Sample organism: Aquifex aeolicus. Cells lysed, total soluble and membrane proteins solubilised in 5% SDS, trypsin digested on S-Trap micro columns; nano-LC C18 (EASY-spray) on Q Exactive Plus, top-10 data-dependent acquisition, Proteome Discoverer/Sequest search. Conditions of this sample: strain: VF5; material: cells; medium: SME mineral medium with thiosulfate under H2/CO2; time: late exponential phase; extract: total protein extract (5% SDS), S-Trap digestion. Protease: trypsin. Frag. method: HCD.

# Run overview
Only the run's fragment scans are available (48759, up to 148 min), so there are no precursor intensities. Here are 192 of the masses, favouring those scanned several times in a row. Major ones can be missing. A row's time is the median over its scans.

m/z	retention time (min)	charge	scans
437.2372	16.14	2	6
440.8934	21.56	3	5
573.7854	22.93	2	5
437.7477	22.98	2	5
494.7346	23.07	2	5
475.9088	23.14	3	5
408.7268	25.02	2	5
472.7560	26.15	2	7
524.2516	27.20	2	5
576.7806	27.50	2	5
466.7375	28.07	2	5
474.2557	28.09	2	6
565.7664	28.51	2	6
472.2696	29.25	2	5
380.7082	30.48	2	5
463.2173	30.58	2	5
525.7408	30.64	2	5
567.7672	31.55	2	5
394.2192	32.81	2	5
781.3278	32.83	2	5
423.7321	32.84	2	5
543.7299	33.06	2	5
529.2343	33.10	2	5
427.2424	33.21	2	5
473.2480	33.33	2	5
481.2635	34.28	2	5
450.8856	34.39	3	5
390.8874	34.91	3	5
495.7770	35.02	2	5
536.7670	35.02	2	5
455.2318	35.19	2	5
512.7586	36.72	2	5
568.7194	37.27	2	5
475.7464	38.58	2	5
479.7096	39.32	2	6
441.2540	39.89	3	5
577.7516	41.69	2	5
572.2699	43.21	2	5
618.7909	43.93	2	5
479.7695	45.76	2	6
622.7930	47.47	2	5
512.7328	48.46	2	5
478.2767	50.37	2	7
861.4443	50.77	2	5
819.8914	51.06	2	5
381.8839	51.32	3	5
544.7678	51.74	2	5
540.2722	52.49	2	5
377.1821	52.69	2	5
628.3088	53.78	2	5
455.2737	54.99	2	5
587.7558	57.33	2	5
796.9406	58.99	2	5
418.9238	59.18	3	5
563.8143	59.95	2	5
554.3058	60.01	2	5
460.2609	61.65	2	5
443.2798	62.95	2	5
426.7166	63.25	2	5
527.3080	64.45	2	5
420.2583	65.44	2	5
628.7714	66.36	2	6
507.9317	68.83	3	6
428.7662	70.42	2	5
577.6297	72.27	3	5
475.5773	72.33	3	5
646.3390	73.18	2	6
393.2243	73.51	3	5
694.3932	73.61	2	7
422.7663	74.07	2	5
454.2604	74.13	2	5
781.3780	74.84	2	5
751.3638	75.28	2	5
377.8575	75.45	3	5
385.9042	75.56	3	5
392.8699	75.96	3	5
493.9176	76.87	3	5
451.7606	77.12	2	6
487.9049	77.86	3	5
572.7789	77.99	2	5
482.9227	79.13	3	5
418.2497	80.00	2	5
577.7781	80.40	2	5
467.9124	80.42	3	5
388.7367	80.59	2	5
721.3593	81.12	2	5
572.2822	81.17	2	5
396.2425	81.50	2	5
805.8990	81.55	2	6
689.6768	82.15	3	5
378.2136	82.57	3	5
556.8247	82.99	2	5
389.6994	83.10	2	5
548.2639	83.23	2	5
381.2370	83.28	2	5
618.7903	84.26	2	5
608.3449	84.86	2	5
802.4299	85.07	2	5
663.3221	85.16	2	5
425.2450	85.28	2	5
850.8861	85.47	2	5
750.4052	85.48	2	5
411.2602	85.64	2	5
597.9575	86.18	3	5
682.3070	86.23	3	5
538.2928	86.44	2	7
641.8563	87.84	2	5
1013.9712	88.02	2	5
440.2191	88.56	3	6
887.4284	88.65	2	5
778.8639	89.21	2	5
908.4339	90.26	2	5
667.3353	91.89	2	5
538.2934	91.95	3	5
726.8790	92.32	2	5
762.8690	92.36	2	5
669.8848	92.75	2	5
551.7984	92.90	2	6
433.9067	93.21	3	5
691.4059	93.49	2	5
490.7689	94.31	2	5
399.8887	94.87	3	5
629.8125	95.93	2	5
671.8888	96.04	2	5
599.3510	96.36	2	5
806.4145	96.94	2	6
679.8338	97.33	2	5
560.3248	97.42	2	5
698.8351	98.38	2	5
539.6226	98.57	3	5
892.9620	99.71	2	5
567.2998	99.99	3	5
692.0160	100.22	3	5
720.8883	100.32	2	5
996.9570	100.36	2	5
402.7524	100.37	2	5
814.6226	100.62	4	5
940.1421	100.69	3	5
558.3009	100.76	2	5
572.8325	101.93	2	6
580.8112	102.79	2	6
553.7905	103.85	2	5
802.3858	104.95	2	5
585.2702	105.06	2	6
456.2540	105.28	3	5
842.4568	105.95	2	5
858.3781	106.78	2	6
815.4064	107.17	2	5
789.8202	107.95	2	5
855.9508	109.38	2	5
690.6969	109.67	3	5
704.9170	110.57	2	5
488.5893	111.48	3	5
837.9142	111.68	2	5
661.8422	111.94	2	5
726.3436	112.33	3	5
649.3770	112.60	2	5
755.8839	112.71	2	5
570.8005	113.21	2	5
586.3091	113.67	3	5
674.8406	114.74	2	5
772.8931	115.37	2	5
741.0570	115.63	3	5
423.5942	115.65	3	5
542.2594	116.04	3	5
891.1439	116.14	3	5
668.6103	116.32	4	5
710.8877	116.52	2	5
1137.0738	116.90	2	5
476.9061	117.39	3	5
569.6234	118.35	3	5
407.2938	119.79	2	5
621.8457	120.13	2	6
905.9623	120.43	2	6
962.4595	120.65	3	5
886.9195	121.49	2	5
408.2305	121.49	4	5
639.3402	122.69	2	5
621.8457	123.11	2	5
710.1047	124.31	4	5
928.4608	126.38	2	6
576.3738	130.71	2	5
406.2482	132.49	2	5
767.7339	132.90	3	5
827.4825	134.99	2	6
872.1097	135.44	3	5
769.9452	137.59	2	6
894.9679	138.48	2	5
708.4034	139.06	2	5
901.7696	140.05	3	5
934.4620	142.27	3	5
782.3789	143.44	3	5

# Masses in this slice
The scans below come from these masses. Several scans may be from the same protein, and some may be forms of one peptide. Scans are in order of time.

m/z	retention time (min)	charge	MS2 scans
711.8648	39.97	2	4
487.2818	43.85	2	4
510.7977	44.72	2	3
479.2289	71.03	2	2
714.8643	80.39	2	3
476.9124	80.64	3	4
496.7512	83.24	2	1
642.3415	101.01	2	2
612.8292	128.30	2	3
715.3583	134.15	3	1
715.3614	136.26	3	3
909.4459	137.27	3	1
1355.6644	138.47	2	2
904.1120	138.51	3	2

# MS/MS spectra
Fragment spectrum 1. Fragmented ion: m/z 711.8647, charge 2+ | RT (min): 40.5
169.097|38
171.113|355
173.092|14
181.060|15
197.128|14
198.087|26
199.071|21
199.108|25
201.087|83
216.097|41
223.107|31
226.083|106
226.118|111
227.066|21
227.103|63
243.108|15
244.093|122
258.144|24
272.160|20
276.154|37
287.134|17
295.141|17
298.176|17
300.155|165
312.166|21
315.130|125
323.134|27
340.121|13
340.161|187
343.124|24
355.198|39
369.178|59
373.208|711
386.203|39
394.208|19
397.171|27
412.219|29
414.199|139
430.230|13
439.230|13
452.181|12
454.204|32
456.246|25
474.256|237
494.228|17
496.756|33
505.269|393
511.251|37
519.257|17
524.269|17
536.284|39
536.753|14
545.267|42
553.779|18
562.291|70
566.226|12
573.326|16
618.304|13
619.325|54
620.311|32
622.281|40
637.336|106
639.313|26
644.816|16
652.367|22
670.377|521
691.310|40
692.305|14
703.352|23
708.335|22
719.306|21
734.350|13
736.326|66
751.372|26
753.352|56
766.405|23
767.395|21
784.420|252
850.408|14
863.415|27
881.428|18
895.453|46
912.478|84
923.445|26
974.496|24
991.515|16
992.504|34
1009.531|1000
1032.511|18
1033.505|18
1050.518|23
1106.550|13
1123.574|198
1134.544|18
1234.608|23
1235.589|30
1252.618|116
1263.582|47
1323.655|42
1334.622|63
Best match: VAENPQNPVTPEK
How sure: near certain, 99%
Peak identities:
y2	276.154
y3	373.208
y4	474.256
y5	573.326
y6	670.377
y7	784.420
y8	912.478
y9	1009.531
y9++	505.269
y10	1123.574
y10++	562.291
y11	1252.618
y12	1323.655
b2	171.113
b3	300.155
b4	414.199
b5	511.251
b6	639.313
b7	753.352
b8	850.408
b10	1050.518
y2-H2O	258.144
y3-H2O	355.198
y4-H2O	456.246
y6-H2O	652.367
y7-H2O	766.405
y7-NH3	767.395
y8-NH3	895.453
y9-H2O	991.515
y9-NH3	992.504
y9-NH3++	496.756
y10-NH3	1106.550
y10-NH3++	553.779
y11-H2O	1234.608
y11-NH3	1235.589
y11-NH3++	618.304
b4-NH3	397.171
b5-NH3	494.228
b6-NH3	622.281
b7-NH3	736.326
b10-H2O	1032.511
a3	272.160
a4	386.203
precursor-NH3++	703.352
int AE-CO	173.092
int PV	197.128
int TP	199.108
int AE	201.087
int EN-CO	216.097
int EN-H2O	226.083
int PQ	226.118
int PE	227.103
int QN	243.108
int EN	244.093
int PVT	298.176
int AEN	315.130
int NPQ	340.161
int NPVT	412.219
int QNPV	439.230
int NPQN	454.204
int PVTPE	524.269
int PQNPV	536.284
b10-H2O 13C	1033.505

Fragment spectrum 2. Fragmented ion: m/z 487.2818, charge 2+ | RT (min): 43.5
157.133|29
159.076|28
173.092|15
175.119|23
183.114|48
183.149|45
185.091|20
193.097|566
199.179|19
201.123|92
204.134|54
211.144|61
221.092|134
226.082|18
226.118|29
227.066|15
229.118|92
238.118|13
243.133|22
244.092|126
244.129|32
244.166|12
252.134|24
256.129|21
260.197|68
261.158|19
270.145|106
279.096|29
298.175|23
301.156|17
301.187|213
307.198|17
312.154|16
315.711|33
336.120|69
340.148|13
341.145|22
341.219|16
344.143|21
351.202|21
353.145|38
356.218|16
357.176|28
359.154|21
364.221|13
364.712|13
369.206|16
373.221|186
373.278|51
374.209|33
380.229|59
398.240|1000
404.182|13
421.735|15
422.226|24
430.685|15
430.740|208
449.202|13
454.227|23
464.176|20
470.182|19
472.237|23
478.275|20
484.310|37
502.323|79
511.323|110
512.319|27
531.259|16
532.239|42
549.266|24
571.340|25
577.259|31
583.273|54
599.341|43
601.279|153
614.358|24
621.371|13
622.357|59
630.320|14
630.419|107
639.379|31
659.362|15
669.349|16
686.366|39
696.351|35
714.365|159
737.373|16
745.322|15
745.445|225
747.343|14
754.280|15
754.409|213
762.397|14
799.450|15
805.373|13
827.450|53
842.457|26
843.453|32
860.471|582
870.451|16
Best match: IDDKELLK
How sure: near certain, 99%
Peak identities:
y2	260.197
y3	373.278
y4	502.323
y5	630.419
y5++	315.711
y6	745.445
y6++	373.221
y7	860.471
y7++	430.740
b2	229.118
b3	344.143
b4	472.237
b5	601.279
b6	714.365
b7	827.450
y4-H2O	484.310
y5-NH3++	307.198
y6-H2O++	364.221
y6-NH3++	364.712
y7-H2O	842.457
y7-NH3	843.453
y7-H2O++	421.735
y7-NH3++	422.226
b4-H2O	454.227
b5-H2O	583.273
b6-H2O	696.351
a2	201.123
a6	686.366
a7	799.450
precursor-H2O++	478.275
int ELL	356.218
int DDK	359.154
Probably mixed in: GYDQLPPGK (2+, m/z 487.75): y2 204.134, b2 221.092, y3 301.187, b3 336.120, y4 398.240, b4 464.176, y5 511.323, b5 577.259, y6 639.379, y7 754.409

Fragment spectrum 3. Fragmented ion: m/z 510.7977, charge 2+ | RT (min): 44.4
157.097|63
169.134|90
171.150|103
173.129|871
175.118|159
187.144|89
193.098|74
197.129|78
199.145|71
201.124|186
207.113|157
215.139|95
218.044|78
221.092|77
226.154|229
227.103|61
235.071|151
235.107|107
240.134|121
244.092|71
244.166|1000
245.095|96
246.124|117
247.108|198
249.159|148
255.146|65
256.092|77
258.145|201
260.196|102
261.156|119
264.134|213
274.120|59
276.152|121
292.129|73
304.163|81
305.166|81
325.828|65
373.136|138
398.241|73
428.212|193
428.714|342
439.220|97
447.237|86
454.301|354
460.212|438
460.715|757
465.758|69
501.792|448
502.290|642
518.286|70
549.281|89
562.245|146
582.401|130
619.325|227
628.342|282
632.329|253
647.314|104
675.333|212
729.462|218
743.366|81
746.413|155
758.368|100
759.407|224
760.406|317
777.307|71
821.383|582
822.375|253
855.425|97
Best match: QYFKPLPK
How sure: near certain, 98%
Peak identities:
y2	244.166
y4	454.301
y5	582.401
y6	729.462
b2	292.129
y2-H2O	226.154
b2-H2O	274.120
b4-H2O	549.281
b5-NH3	647.314
b6-H2O	759.407
b6-NH3	760.406
a2	264.134
precursor-H2O++	501.792
precursor-NH3++	502.290

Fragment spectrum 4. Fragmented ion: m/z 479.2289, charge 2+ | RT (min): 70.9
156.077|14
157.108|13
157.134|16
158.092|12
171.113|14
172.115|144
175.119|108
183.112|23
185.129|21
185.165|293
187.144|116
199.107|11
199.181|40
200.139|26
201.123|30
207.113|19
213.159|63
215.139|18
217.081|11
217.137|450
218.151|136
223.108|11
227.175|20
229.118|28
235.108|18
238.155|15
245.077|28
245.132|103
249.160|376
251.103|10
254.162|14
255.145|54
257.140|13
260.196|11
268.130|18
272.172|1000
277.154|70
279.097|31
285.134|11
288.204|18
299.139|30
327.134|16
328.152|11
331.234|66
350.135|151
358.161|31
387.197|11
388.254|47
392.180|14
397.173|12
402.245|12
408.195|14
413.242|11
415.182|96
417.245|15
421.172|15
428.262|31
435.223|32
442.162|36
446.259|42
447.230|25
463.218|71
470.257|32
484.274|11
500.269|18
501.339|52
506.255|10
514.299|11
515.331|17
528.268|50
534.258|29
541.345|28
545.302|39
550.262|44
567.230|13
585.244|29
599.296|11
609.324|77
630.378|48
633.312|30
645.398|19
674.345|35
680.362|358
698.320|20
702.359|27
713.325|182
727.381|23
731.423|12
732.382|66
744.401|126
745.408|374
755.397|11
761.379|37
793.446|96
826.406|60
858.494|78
Best match: MLYYDPR
How sure: near certain, 99%
Peak identities:
y1	175.119
y2	272.172
y3	387.197
y4	550.262
y5	713.325
y6	826.406
b2	245.132
b3	408.195
y1-H2O	157.108
y1-NH3	158.092
y2-H2O	254.162
y2-NH3	255.145
a2	217.137
int YYD	442.162
Probably mixed in: VIDELGIAK (2+, m/z 479.28): b2 213.159, y2 218.151, y3 331.234, y4 388.254, y5 501.339, y6 630.378, y7 745.408, y8 858.494

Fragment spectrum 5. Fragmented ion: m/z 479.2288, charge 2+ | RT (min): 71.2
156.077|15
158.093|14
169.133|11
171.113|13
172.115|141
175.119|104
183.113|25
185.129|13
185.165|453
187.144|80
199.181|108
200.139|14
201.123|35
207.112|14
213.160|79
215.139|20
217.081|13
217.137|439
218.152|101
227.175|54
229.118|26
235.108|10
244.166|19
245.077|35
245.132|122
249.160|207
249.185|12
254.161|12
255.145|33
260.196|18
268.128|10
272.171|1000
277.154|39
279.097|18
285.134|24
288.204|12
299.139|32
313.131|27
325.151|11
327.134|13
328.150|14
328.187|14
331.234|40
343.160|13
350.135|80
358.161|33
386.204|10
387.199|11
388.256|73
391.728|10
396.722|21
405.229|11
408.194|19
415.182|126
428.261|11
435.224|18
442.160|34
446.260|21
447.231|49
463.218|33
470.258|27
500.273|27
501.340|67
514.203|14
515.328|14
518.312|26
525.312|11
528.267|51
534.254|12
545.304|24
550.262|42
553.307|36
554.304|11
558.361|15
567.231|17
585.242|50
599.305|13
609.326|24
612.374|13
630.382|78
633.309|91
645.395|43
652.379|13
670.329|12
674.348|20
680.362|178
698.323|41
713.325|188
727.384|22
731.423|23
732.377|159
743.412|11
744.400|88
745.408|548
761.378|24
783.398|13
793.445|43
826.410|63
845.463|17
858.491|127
Same precursor as scan 4 and at about the same time. The peaks in common include scan 4's b2, b3, y1, y2, y3, y4, y5 and y6.
Best match: MLYYDPR
How sure: near certain, 99%
Peak identities:
y1	175.119
y2	272.171
y3	387.199
y4	550.262
y5	713.325
y6	826.410
b2	245.132
b3	408.194
y1-NH3	158.093
y2-H2O	254.161
y2-NH3	255.145
a2	217.137
int YYD	442.160
Probably mixed in: VIDELGIAK (2+, m/z 479.28): b2 213.160, y2 218.152, b3 328.187, y3 331.234, y4 388.256, y5 501.340, y6 630.382, y7 745.408, y8 858.491

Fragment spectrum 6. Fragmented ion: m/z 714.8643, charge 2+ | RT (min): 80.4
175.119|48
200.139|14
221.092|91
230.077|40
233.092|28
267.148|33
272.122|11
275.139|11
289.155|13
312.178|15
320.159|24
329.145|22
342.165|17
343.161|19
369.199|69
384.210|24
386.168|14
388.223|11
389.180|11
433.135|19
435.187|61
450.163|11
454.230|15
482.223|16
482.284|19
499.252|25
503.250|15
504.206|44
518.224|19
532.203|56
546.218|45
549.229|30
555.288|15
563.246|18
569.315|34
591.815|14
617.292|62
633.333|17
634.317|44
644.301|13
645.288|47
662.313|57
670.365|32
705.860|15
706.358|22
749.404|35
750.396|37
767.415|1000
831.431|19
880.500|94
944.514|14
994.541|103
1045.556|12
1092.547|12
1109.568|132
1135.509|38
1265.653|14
Best match: YGVDNLPTSIGHR
How sure: near certain, 99%
Peak identities:
y1	175.119
y2	312.178
y3	369.199
y4	482.284
y5	569.315
y6	670.365
y7	767.415
y7++	384.210
y8	880.500
y9	994.541
y10	1109.568
y10++	555.288
y12	1265.653
y12++	633.333
b2	221.092
b3	320.159
b4	435.187
b5	549.229
b6	662.313
y7-H2O	749.404
y10-NH3	1092.547
b5-NH3	532.203
b6-H2O	644.301
b6-NH3	645.288
a6	634.317
precursor-H2O++	705.860
precursor-NH3++	706.358
int DN	230.077
int GVD	272.122
int VDN	329.145
int DNL	343.161
int GVDN	386.168

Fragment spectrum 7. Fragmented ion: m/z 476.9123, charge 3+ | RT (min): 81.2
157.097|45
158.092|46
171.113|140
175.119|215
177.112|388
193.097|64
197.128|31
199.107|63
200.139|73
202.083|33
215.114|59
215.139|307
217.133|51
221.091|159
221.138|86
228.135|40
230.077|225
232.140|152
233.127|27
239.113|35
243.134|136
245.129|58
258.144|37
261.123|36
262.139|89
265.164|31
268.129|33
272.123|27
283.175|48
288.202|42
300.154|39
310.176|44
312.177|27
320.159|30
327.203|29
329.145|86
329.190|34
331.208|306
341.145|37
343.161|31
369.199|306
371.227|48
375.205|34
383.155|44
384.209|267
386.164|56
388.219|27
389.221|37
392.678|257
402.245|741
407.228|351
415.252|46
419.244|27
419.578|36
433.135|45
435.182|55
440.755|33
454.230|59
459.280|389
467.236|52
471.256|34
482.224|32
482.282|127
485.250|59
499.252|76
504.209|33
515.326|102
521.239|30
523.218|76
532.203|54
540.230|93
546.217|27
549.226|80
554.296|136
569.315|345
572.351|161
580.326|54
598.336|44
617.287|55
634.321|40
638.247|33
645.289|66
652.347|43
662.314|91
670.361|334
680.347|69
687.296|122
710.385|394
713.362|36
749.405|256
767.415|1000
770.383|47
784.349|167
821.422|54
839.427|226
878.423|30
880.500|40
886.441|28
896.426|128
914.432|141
Same neutral mass as scan 6, in a different charge state. Shared peaks include that scan's y2, y3, y4, y5, y6, y7, y7++ and y8.
Best match: YGVDNLPTSIGHR
How sure: near certain, 99%
Peak identities:
y1	175.119
y2	312.177
y3	369.199
y4	482.282
y5	569.315
y6	670.361
y7	767.415
y7++	384.209
y8	880.500
y8++	440.755
b2	221.091
b3	320.159
b4	435.182
b5	549.226
b6	662.314
y1-NH3	158.092
y6-H2O	652.347
y7-H2O	749.405
y7-H2O++	375.205
b5-NH3	532.203
b6-NH3	645.289
a2	193.097
a6	634.321
int SIG	258.144
int GVD	272.123
int VDN	329.145
int DNL	343.161
int GVDN	386.164

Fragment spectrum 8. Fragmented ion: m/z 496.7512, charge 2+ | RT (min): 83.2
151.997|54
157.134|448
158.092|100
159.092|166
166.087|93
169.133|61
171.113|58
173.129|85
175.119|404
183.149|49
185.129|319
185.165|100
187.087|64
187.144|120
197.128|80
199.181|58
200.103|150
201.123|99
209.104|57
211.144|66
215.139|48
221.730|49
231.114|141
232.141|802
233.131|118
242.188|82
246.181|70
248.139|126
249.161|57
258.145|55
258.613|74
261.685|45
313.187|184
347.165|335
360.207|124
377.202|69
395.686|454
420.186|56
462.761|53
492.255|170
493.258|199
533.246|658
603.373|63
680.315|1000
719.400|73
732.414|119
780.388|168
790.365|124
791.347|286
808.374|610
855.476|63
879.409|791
Best match: IAQFWDGR
How sure: near certain, 99%
Peak identities:
y1	175.119
y2	232.141
y3	347.165
y4	533.246
y5	680.315
y6	808.374
y7	879.409
b2	185.129
b3	313.187
y1-NH3	158.092
y4-NH3++	258.613
y6-H2O	790.365
y6-NH3	791.347
y6-H2O++	395.686
a2	157.134
int AQ	200.103
imm W	159.092

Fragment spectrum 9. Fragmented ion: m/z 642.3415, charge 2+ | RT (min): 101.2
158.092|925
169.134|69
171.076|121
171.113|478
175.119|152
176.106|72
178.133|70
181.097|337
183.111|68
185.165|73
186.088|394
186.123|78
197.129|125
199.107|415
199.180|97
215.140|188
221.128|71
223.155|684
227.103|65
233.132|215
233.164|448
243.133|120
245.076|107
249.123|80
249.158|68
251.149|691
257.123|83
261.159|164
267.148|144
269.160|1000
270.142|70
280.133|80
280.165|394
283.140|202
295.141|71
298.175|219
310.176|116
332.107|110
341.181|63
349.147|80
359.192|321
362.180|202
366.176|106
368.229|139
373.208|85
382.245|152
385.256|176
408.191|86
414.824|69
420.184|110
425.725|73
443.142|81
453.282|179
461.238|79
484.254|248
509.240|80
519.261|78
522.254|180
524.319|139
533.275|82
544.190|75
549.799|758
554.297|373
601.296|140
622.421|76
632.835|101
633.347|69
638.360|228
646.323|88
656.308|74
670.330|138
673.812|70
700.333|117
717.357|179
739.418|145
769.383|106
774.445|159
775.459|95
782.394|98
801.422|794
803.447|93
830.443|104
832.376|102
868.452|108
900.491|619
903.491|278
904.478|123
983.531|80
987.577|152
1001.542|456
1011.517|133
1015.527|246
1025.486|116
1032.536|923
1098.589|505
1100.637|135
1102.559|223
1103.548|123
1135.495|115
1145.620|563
Best match: NAPTVYNAAIHI
How sure: near certain, 99%
Peak identities:
y2	269.160
y3	382.245
y4	453.282
y5	524.319
y6	638.360
y7	801.422
y8	900.491
y9	1001.542
y10	1098.589
y10++	549.799
b2	186.088
b3	283.140
b6	646.323
b10	1015.527
y2-H2O	251.149
y9-H2O	983.531
b4-H2O	366.176
a2	158.092
int NAA	257.123
int APT	270.142
int PTV-H2O	280.165
int PTV	298.175
int YNA	349.147
int YNAA	420.184
int PTVY	461.238

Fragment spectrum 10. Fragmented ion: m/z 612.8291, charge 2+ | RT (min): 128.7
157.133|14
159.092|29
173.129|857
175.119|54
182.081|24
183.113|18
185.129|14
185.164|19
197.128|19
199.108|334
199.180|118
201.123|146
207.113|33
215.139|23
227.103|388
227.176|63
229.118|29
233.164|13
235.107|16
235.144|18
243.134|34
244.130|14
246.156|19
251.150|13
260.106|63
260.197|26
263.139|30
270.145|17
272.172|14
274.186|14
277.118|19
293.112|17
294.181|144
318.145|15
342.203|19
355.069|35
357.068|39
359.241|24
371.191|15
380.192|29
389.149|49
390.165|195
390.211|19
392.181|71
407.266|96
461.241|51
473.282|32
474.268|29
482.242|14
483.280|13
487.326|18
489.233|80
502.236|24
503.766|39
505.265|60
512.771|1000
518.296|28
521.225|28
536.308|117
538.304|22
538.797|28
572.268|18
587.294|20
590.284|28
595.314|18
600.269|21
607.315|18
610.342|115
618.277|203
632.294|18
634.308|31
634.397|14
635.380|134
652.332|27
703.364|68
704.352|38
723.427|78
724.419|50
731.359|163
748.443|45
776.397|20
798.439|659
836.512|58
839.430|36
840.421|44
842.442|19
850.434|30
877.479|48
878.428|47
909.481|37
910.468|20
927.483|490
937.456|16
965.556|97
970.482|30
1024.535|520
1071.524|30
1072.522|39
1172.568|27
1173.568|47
Best match: SIPEYVELFK
How sure: near certain, 99%
Peak identities:
y2	294.181
y3	407.266
y4	536.308
y5	635.380
y6	798.439
y7	927.483
y8	1024.535
y8++	512.771
b2	201.123
b5	590.284
y4-H2O	518.296
y8-H2O++	503.766
b2-H2O	183.113
b5-H2O	572.268
a2	173.129
int PE-CO	199.108
int EL-CO	215.139
int PE	227.103
int VE	229.118
int YV-CO	235.144
int EL	243.134
int YV	263.139
int EY	293.112
int VEL	342.203
int PEY	390.165
int EYV	392.181
int PEYV	489.233
int YVEL	505.265
int EYVE	521.225
int PEYVE	618.277
int PEYVEL	731.359

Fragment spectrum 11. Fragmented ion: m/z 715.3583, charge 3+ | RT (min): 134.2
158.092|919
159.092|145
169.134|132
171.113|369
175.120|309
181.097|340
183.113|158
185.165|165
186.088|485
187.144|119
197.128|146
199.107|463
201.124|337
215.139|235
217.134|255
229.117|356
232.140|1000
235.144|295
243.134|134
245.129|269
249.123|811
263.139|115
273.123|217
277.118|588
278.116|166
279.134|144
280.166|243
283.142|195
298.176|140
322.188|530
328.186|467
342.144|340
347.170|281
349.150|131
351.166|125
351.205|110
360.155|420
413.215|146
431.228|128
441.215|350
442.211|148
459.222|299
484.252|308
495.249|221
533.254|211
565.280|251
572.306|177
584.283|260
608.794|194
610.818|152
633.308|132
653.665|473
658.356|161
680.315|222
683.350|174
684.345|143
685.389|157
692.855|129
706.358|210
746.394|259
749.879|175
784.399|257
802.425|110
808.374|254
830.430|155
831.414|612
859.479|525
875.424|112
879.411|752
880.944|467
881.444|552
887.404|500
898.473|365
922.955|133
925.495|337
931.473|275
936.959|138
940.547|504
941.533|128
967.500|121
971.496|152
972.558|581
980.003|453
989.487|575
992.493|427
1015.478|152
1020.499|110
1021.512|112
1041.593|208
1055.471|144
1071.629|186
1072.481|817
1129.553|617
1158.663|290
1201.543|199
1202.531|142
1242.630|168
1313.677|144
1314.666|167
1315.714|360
Compared with scan 9, the neutral mass is about 860.38 Da heavier. Recurring here: that scan's b2 and b3. Moved by the same mass, divided by the ion's charge: that scan's y2 to 1129.553 (y9 here), y3 to 1242.630 (y10 here), y4 to 1313.677 (y11 here), y10++ to 980.003 (y17++ here).
Best match: NAPTVYNAAIHIAQFWDGR
How sure: near certain, 99%
Peak identities:
y1	175.120
y2	232.140
y3	347.170
y4	533.254
y5	680.315
y6	808.374
y7	879.411
y8	992.493
y9	1129.553
y9++	565.280
y10	1242.630
y11	1313.677
y12++	692.855
y13++	749.879
y15++	880.944
y16++	931.473
y17++	980.003
y17+++	653.665
b2	186.088
b3	283.142
y12-NH3++	684.345
y16-NH3++	922.955
y17-NH3++	971.496
a2	158.092
int PTV-H2O	280.166
int PTV	298.176
int AIH	322.188
int YNA	349.150
imm W	159.092
y15++ 13C	881.444

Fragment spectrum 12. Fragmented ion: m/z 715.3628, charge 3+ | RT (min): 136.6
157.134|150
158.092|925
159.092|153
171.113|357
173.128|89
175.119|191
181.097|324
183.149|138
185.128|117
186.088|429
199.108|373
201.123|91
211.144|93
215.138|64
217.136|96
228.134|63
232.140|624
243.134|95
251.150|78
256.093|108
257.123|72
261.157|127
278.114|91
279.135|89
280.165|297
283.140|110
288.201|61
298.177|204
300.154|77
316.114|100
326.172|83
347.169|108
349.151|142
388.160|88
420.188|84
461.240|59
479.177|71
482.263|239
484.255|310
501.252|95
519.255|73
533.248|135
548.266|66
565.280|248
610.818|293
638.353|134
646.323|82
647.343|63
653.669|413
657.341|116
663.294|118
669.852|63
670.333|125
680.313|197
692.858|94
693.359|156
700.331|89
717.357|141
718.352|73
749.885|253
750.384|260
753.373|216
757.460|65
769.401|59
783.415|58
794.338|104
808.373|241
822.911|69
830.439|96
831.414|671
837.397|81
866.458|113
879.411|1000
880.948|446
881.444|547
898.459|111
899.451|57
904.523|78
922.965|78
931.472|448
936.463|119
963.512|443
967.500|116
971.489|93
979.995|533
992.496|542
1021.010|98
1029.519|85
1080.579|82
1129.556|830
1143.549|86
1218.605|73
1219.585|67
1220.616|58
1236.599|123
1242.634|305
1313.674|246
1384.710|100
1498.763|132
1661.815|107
Same precursor as scan 11, but 2 min later. The peaks in common include scan 11's y10, y11, y12++, y13++, y15++, y16++, y17++ and y17+++.
Best match: NAPTVYNAAIHIAQFWDGR
How sure: near certain, 99%
Peak identities:
y1	175.119
y2	232.140
y3	347.169
y4	533.248
y5	680.313
y6	808.373
y7	879.411
y8	992.496
y9	1129.556
y9++	565.280
y10	1242.634
y11	1313.674
y11++	657.341
y12	1384.710
y12++	692.858
y13	1498.763
y13++	749.885
y14	1661.815
y15++	880.948
y16++	931.472
y17++	979.995
y17+++	653.669
b2	186.088
b3	283.140
b6	646.323
b16++	899.451
y5-NH3	663.294
y14-NH3++	822.911
y16-NH3++	922.965
y17-NH3++	971.489
a2	158.092
int AI-CO	157.134
int PT-CO	171.113
int TV-CO	173.128
int PT-H2O	181.097
int AI	185.128
int PT	199.108
int TV	201.123
int IH	251.150
int NAA	257.123
int YN	278.114
int PTV-H2O	280.165
int PTV	298.177
int YNA	349.151
int YNAA	420.188
int PTVY	461.240
imm W	159.092
y12++ 13C	693.359
y13++ 13C	750.384
y15++ 13C	881.444

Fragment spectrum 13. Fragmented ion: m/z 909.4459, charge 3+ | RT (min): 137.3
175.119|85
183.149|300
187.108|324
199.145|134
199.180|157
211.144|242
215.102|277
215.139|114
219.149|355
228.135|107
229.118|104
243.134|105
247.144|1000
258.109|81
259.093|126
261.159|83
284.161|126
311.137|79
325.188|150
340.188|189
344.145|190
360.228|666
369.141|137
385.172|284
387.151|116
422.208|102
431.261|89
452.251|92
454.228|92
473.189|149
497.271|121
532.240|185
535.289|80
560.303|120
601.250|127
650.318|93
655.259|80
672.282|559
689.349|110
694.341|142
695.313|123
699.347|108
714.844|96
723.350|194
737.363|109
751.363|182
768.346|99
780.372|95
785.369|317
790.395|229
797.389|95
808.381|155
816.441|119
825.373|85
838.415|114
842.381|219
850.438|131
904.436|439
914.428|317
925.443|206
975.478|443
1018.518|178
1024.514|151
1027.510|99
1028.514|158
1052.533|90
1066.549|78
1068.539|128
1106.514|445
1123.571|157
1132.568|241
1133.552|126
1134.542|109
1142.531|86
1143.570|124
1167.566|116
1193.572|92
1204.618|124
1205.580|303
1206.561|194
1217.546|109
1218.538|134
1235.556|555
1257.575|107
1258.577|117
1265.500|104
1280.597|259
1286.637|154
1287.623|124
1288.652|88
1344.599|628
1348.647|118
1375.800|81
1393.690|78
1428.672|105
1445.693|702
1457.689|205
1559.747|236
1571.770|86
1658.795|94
Best match: DVEEQALGP[Oxidation]IVNPIEMANTEENAVK
How sure: near certain, 99%
Peak identities:
y4	431.261
y5	560.303
y6	689.349
y7	790.395
y8	904.436
y9	975.478
y10	1106.514
y11	1235.556
y12	1348.647
y13	1445.693
y13++	723.350
y14	1559.747
y14++	780.372
y15	1658.795
b2	215.102
b3	344.145
b4	473.189
b5	601.250
b6	672.282
b7	785.369
b8	842.381
y11-H2O	1217.546
y11-NH3	1218.538
y13-NH3	1428.672
y13-NH3++	714.844
b6-NH3	655.259
b7-NH3	768.346
b8-NH3	825.373
a2	187.108
int LGP[Oxidation]	284.161
int NPI	325.188
int PIE	340.188
int EEQ-H2O	369.141
int EEQ	387.151
int NPIE	454.228

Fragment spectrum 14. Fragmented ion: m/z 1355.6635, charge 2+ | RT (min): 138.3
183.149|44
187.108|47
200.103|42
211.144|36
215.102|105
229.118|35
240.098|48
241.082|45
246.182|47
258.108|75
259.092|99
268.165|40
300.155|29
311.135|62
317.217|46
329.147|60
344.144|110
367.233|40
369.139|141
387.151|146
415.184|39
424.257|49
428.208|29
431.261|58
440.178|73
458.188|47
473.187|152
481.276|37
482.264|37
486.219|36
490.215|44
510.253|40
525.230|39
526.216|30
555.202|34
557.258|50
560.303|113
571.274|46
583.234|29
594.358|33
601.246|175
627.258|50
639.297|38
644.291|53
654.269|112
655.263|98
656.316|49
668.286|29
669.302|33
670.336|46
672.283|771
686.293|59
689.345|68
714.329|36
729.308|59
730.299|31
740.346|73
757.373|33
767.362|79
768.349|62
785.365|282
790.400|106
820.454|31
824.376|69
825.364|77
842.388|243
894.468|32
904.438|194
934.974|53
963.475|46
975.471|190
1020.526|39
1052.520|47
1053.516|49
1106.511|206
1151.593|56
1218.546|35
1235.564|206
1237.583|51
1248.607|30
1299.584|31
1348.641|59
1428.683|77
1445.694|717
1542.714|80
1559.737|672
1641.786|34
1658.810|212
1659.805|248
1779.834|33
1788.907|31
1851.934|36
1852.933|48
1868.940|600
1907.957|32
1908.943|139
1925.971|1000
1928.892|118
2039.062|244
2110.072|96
Against scan 13, the neutral mass is about 16.00 Da lighter. The peaks in common include scan 13's y8, y9, y10, y11, y12, y13, y14 and y15.
Best match: DVEEQALGPIVNPIEMANTEENAVK
How sure: near certain, 99%
Peak identities:
y2	246.182
y3	317.217
y4	431.261
y5	560.303
y6	689.345
y7	790.400
y8	904.438
y9	975.471
y10	1106.511
y11	1235.564
y12	1348.641
y13	1445.694
y14	1559.737
y15	1658.810
y17	1868.940
y17++	934.974
y18	1925.971
y18++	963.475
y19	2039.062
y20	2110.072
y23++	1248.607
b2	215.102
b3	344.144
b4	473.187
b5	601.246
b6	672.283
b7	785.365
b8	842.388
b10	1052.520
b11	1151.593
y13-NH3	1428.683
y14-NH3	1542.714
y15-NH3	1641.786
y17-NH3	1851.934
y18-H2O	1907.957
y18-NH3	1908.943
b5-H2O	583.234
b6-H2O	654.269
b6-NH3	655.263
b7-H2O	767.362
b7-NH3	768.349
b8-H2O	824.376
b8-NH3	825.364
a2	187.108
a6	644.291
a7	757.373
int PI-CO	183.149
int QA	200.103
int PI	211.144
int VE	229.118
int EQ-H2O	240.098
int EE-H2O	241.082
int EQ	258.108
int EE	259.092
int LGP	268.165
int EQA-H2O	311.135
int EQA	329.147
int GPIV	367.233
int EEQ-H2O	369.139
int EEQ	387.151
int PIVN	424.257
int EEQA	458.188
int VEEQ	486.219
b10 13C	1053.516
y15 13C	1659.805
y17-NH3 13C	1852.933

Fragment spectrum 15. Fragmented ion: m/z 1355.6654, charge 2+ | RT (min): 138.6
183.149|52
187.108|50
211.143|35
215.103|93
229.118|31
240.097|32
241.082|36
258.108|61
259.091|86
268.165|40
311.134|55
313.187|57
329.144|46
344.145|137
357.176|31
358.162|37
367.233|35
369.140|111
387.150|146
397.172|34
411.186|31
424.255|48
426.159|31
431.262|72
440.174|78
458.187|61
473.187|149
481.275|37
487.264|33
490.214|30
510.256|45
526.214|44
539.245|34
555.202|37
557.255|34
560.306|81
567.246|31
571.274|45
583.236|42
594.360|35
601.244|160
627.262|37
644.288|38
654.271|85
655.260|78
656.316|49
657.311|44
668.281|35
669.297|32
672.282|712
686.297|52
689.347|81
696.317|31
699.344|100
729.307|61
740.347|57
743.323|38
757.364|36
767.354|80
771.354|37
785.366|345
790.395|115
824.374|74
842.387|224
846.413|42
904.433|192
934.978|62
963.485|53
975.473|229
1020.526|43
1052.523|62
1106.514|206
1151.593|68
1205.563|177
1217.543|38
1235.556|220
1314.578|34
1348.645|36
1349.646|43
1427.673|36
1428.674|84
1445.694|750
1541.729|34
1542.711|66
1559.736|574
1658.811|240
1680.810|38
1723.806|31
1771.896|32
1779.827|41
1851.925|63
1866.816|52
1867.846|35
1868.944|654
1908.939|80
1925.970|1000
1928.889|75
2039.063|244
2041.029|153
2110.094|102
The same precursor as scan 14 and at about the same time. The peaks in common include scan 14's y14, y15, y17, y17++, y18, y18++, y19 and y20.
Best match: DVEEQALGPIVNPIEMANTEENAVK
How sure: near certain, 99%
Peak identities:
y4	431.262
y5	560.306
y6	689.347
y7	790.395
y8	904.433
y9	975.473
y10	1106.514
y11	1235.556
y12	1348.645
y13	1445.694
y14	1559.736
y15	1658.811
y16	1771.896
y17	1868.944
y17++	934.978
y18	1925.970
y18++	963.485
y19	2039.063
y20	2110.094
b2	215.103
b3	344.145
b4	473.187
b5	601.244
b6	672.282
b7	785.366
b8	842.387
b10	1052.523
b11	1151.593
y11-H2O	1217.543
y13-H2O	1427.673
y13-NH3	1428.674
y14-H2O	1541.729
y14-NH3	1542.711
y17-NH3	1851.925
y18-NH3	1908.939
b5-H2O	583.236
b6-H2O	654.271
b6-NH3	655.260
b7-H2O	767.354
b8-H2O	824.374
a2	187.108
a6	644.288
int PI-CO	183.149
int PI	211.143
int VE	229.118
int EQ-H2O	240.097
int EE-H2O	241.082
int EQ	258.108
int EE	259.091
int LGP	268.165
int EQA-H2O	311.134
int QAL	313.187
int EQA	329.144
int VEE	358.162
int GPIV	367.233
int EEQ-H2O	369.140
int EEQ	387.150
int PIVN	424.255
int EEQA	458.187
y12 13C	1349.646

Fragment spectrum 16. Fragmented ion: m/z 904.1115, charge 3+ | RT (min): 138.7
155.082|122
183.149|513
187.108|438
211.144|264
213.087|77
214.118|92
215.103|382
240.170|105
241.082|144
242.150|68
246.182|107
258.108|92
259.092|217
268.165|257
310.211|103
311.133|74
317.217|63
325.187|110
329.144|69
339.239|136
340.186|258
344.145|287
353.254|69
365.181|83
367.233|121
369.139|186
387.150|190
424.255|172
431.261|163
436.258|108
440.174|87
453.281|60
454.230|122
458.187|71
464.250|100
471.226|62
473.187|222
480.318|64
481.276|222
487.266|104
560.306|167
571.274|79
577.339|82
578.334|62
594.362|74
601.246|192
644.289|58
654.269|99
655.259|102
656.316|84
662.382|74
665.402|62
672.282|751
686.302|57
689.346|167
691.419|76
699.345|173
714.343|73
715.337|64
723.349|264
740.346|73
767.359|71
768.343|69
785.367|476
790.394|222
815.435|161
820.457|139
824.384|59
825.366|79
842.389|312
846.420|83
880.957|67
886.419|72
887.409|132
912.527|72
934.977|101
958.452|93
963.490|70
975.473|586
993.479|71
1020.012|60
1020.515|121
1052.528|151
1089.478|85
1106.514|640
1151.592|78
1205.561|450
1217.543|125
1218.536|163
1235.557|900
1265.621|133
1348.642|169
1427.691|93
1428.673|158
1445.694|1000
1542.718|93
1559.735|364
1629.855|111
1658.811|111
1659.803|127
Same neutral mass as scan 14, in a different charge state and at about the same time. Recurring here: scan 14's y10, y11, y12, y13, y14, y15, y17++ and y18++.
Best match: DVEEQALGPIVNPIEMANTEENAVK
How sure: near certain, 99%
Peak identities:
y2	246.182
y3	317.217
y4	431.261
y5	560.306
y6	689.346
y7	790.394
y9	975.473
y10	1106.514
y11	1235.557
y12	1348.642
y13	1445.694
y13++	723.349
y14	1559.735
y15	1658.811
y17++	934.977
y18++	963.490
b2	215.103
b3	344.145
b4	473.187
b5	601.246
b6	672.282
b7	785.367
b8	842.389
b10	1052.528
b11	1151.592
y8-H2O	886.419
y8-NH3	887.409
y9-NH3	958.452
y10-NH3	1089.478
y11-H2O	1217.543
y11-NH3	1218.536
y13-H2O	1427.691
y13-NH3	1428.673
y13-H2O++	714.343
y14-NH3	1542.718
b6-H2O	654.269
b6-NH3	655.259
b7-H2O	767.359
b7-NH3	768.343
b8-H2O	824.384
b8-NH3	825.366
a2	187.108
a6	644.289
int GP	155.082
int PI-CO	183.149
int PI	211.144
int VN	214.118
int EE-H2O	241.082
int ALG	242.150
int EQ	258.108
int EE	259.092
int LGP	268.165
int PIV	310.211
int EQA-H2O	311.133
int NPI	325.187
int EQA	329.144
int PIE	340.186
int GPIV	367.233
int EEQ-H2O	369.139
int EEQ	387.150
int PIVN	424.255
int NPIE	454.230
int EEQA	458.187
int PIEM	471.226
y15 13C	1659.803

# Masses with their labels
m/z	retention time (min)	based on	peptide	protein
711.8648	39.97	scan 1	VAENPQNPVTPEK	cpx
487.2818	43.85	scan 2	IDDKELLK	cpx
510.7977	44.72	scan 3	QYFKPLPK	cpx
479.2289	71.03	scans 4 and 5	MLYYDPR	cpx
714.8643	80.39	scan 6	YGVDNLPTSIGHR	cpx
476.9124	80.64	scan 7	YGVDNLPTSIGHR	cpx
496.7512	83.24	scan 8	IAQFWDGR	cpx
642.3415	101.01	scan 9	NAPTVYNAAIHI	cpx
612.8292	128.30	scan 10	SIPEYVELFK	cpx
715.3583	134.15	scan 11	NAPTVYNAAIHIAQFWDGR	cpx
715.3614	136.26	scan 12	NAPTVYNAAIHIAQFWDGR	cpx
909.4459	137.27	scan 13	DVEEQALGP[Oxidation]IVNPIEMANTEENAVK	cpx
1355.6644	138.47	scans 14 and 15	DVEEQALGPIVNPIEMANTEENAVK	cpx
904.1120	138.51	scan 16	DVEEQALGPIVNPIEMANTEENAVK	cpx

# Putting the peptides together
- Scans 1, 2, 3, 4, 5, 6, 7, 8, 9, 10, 11, 12, 13, 14, 15 and 16: 10 peptides of Cytochrome c peroxidase (cpx, O66533). These scans cover residues 21-28, 32-52, 58-64, 82-94, 101-119, 122-146 and 150-159 of its 355 residues.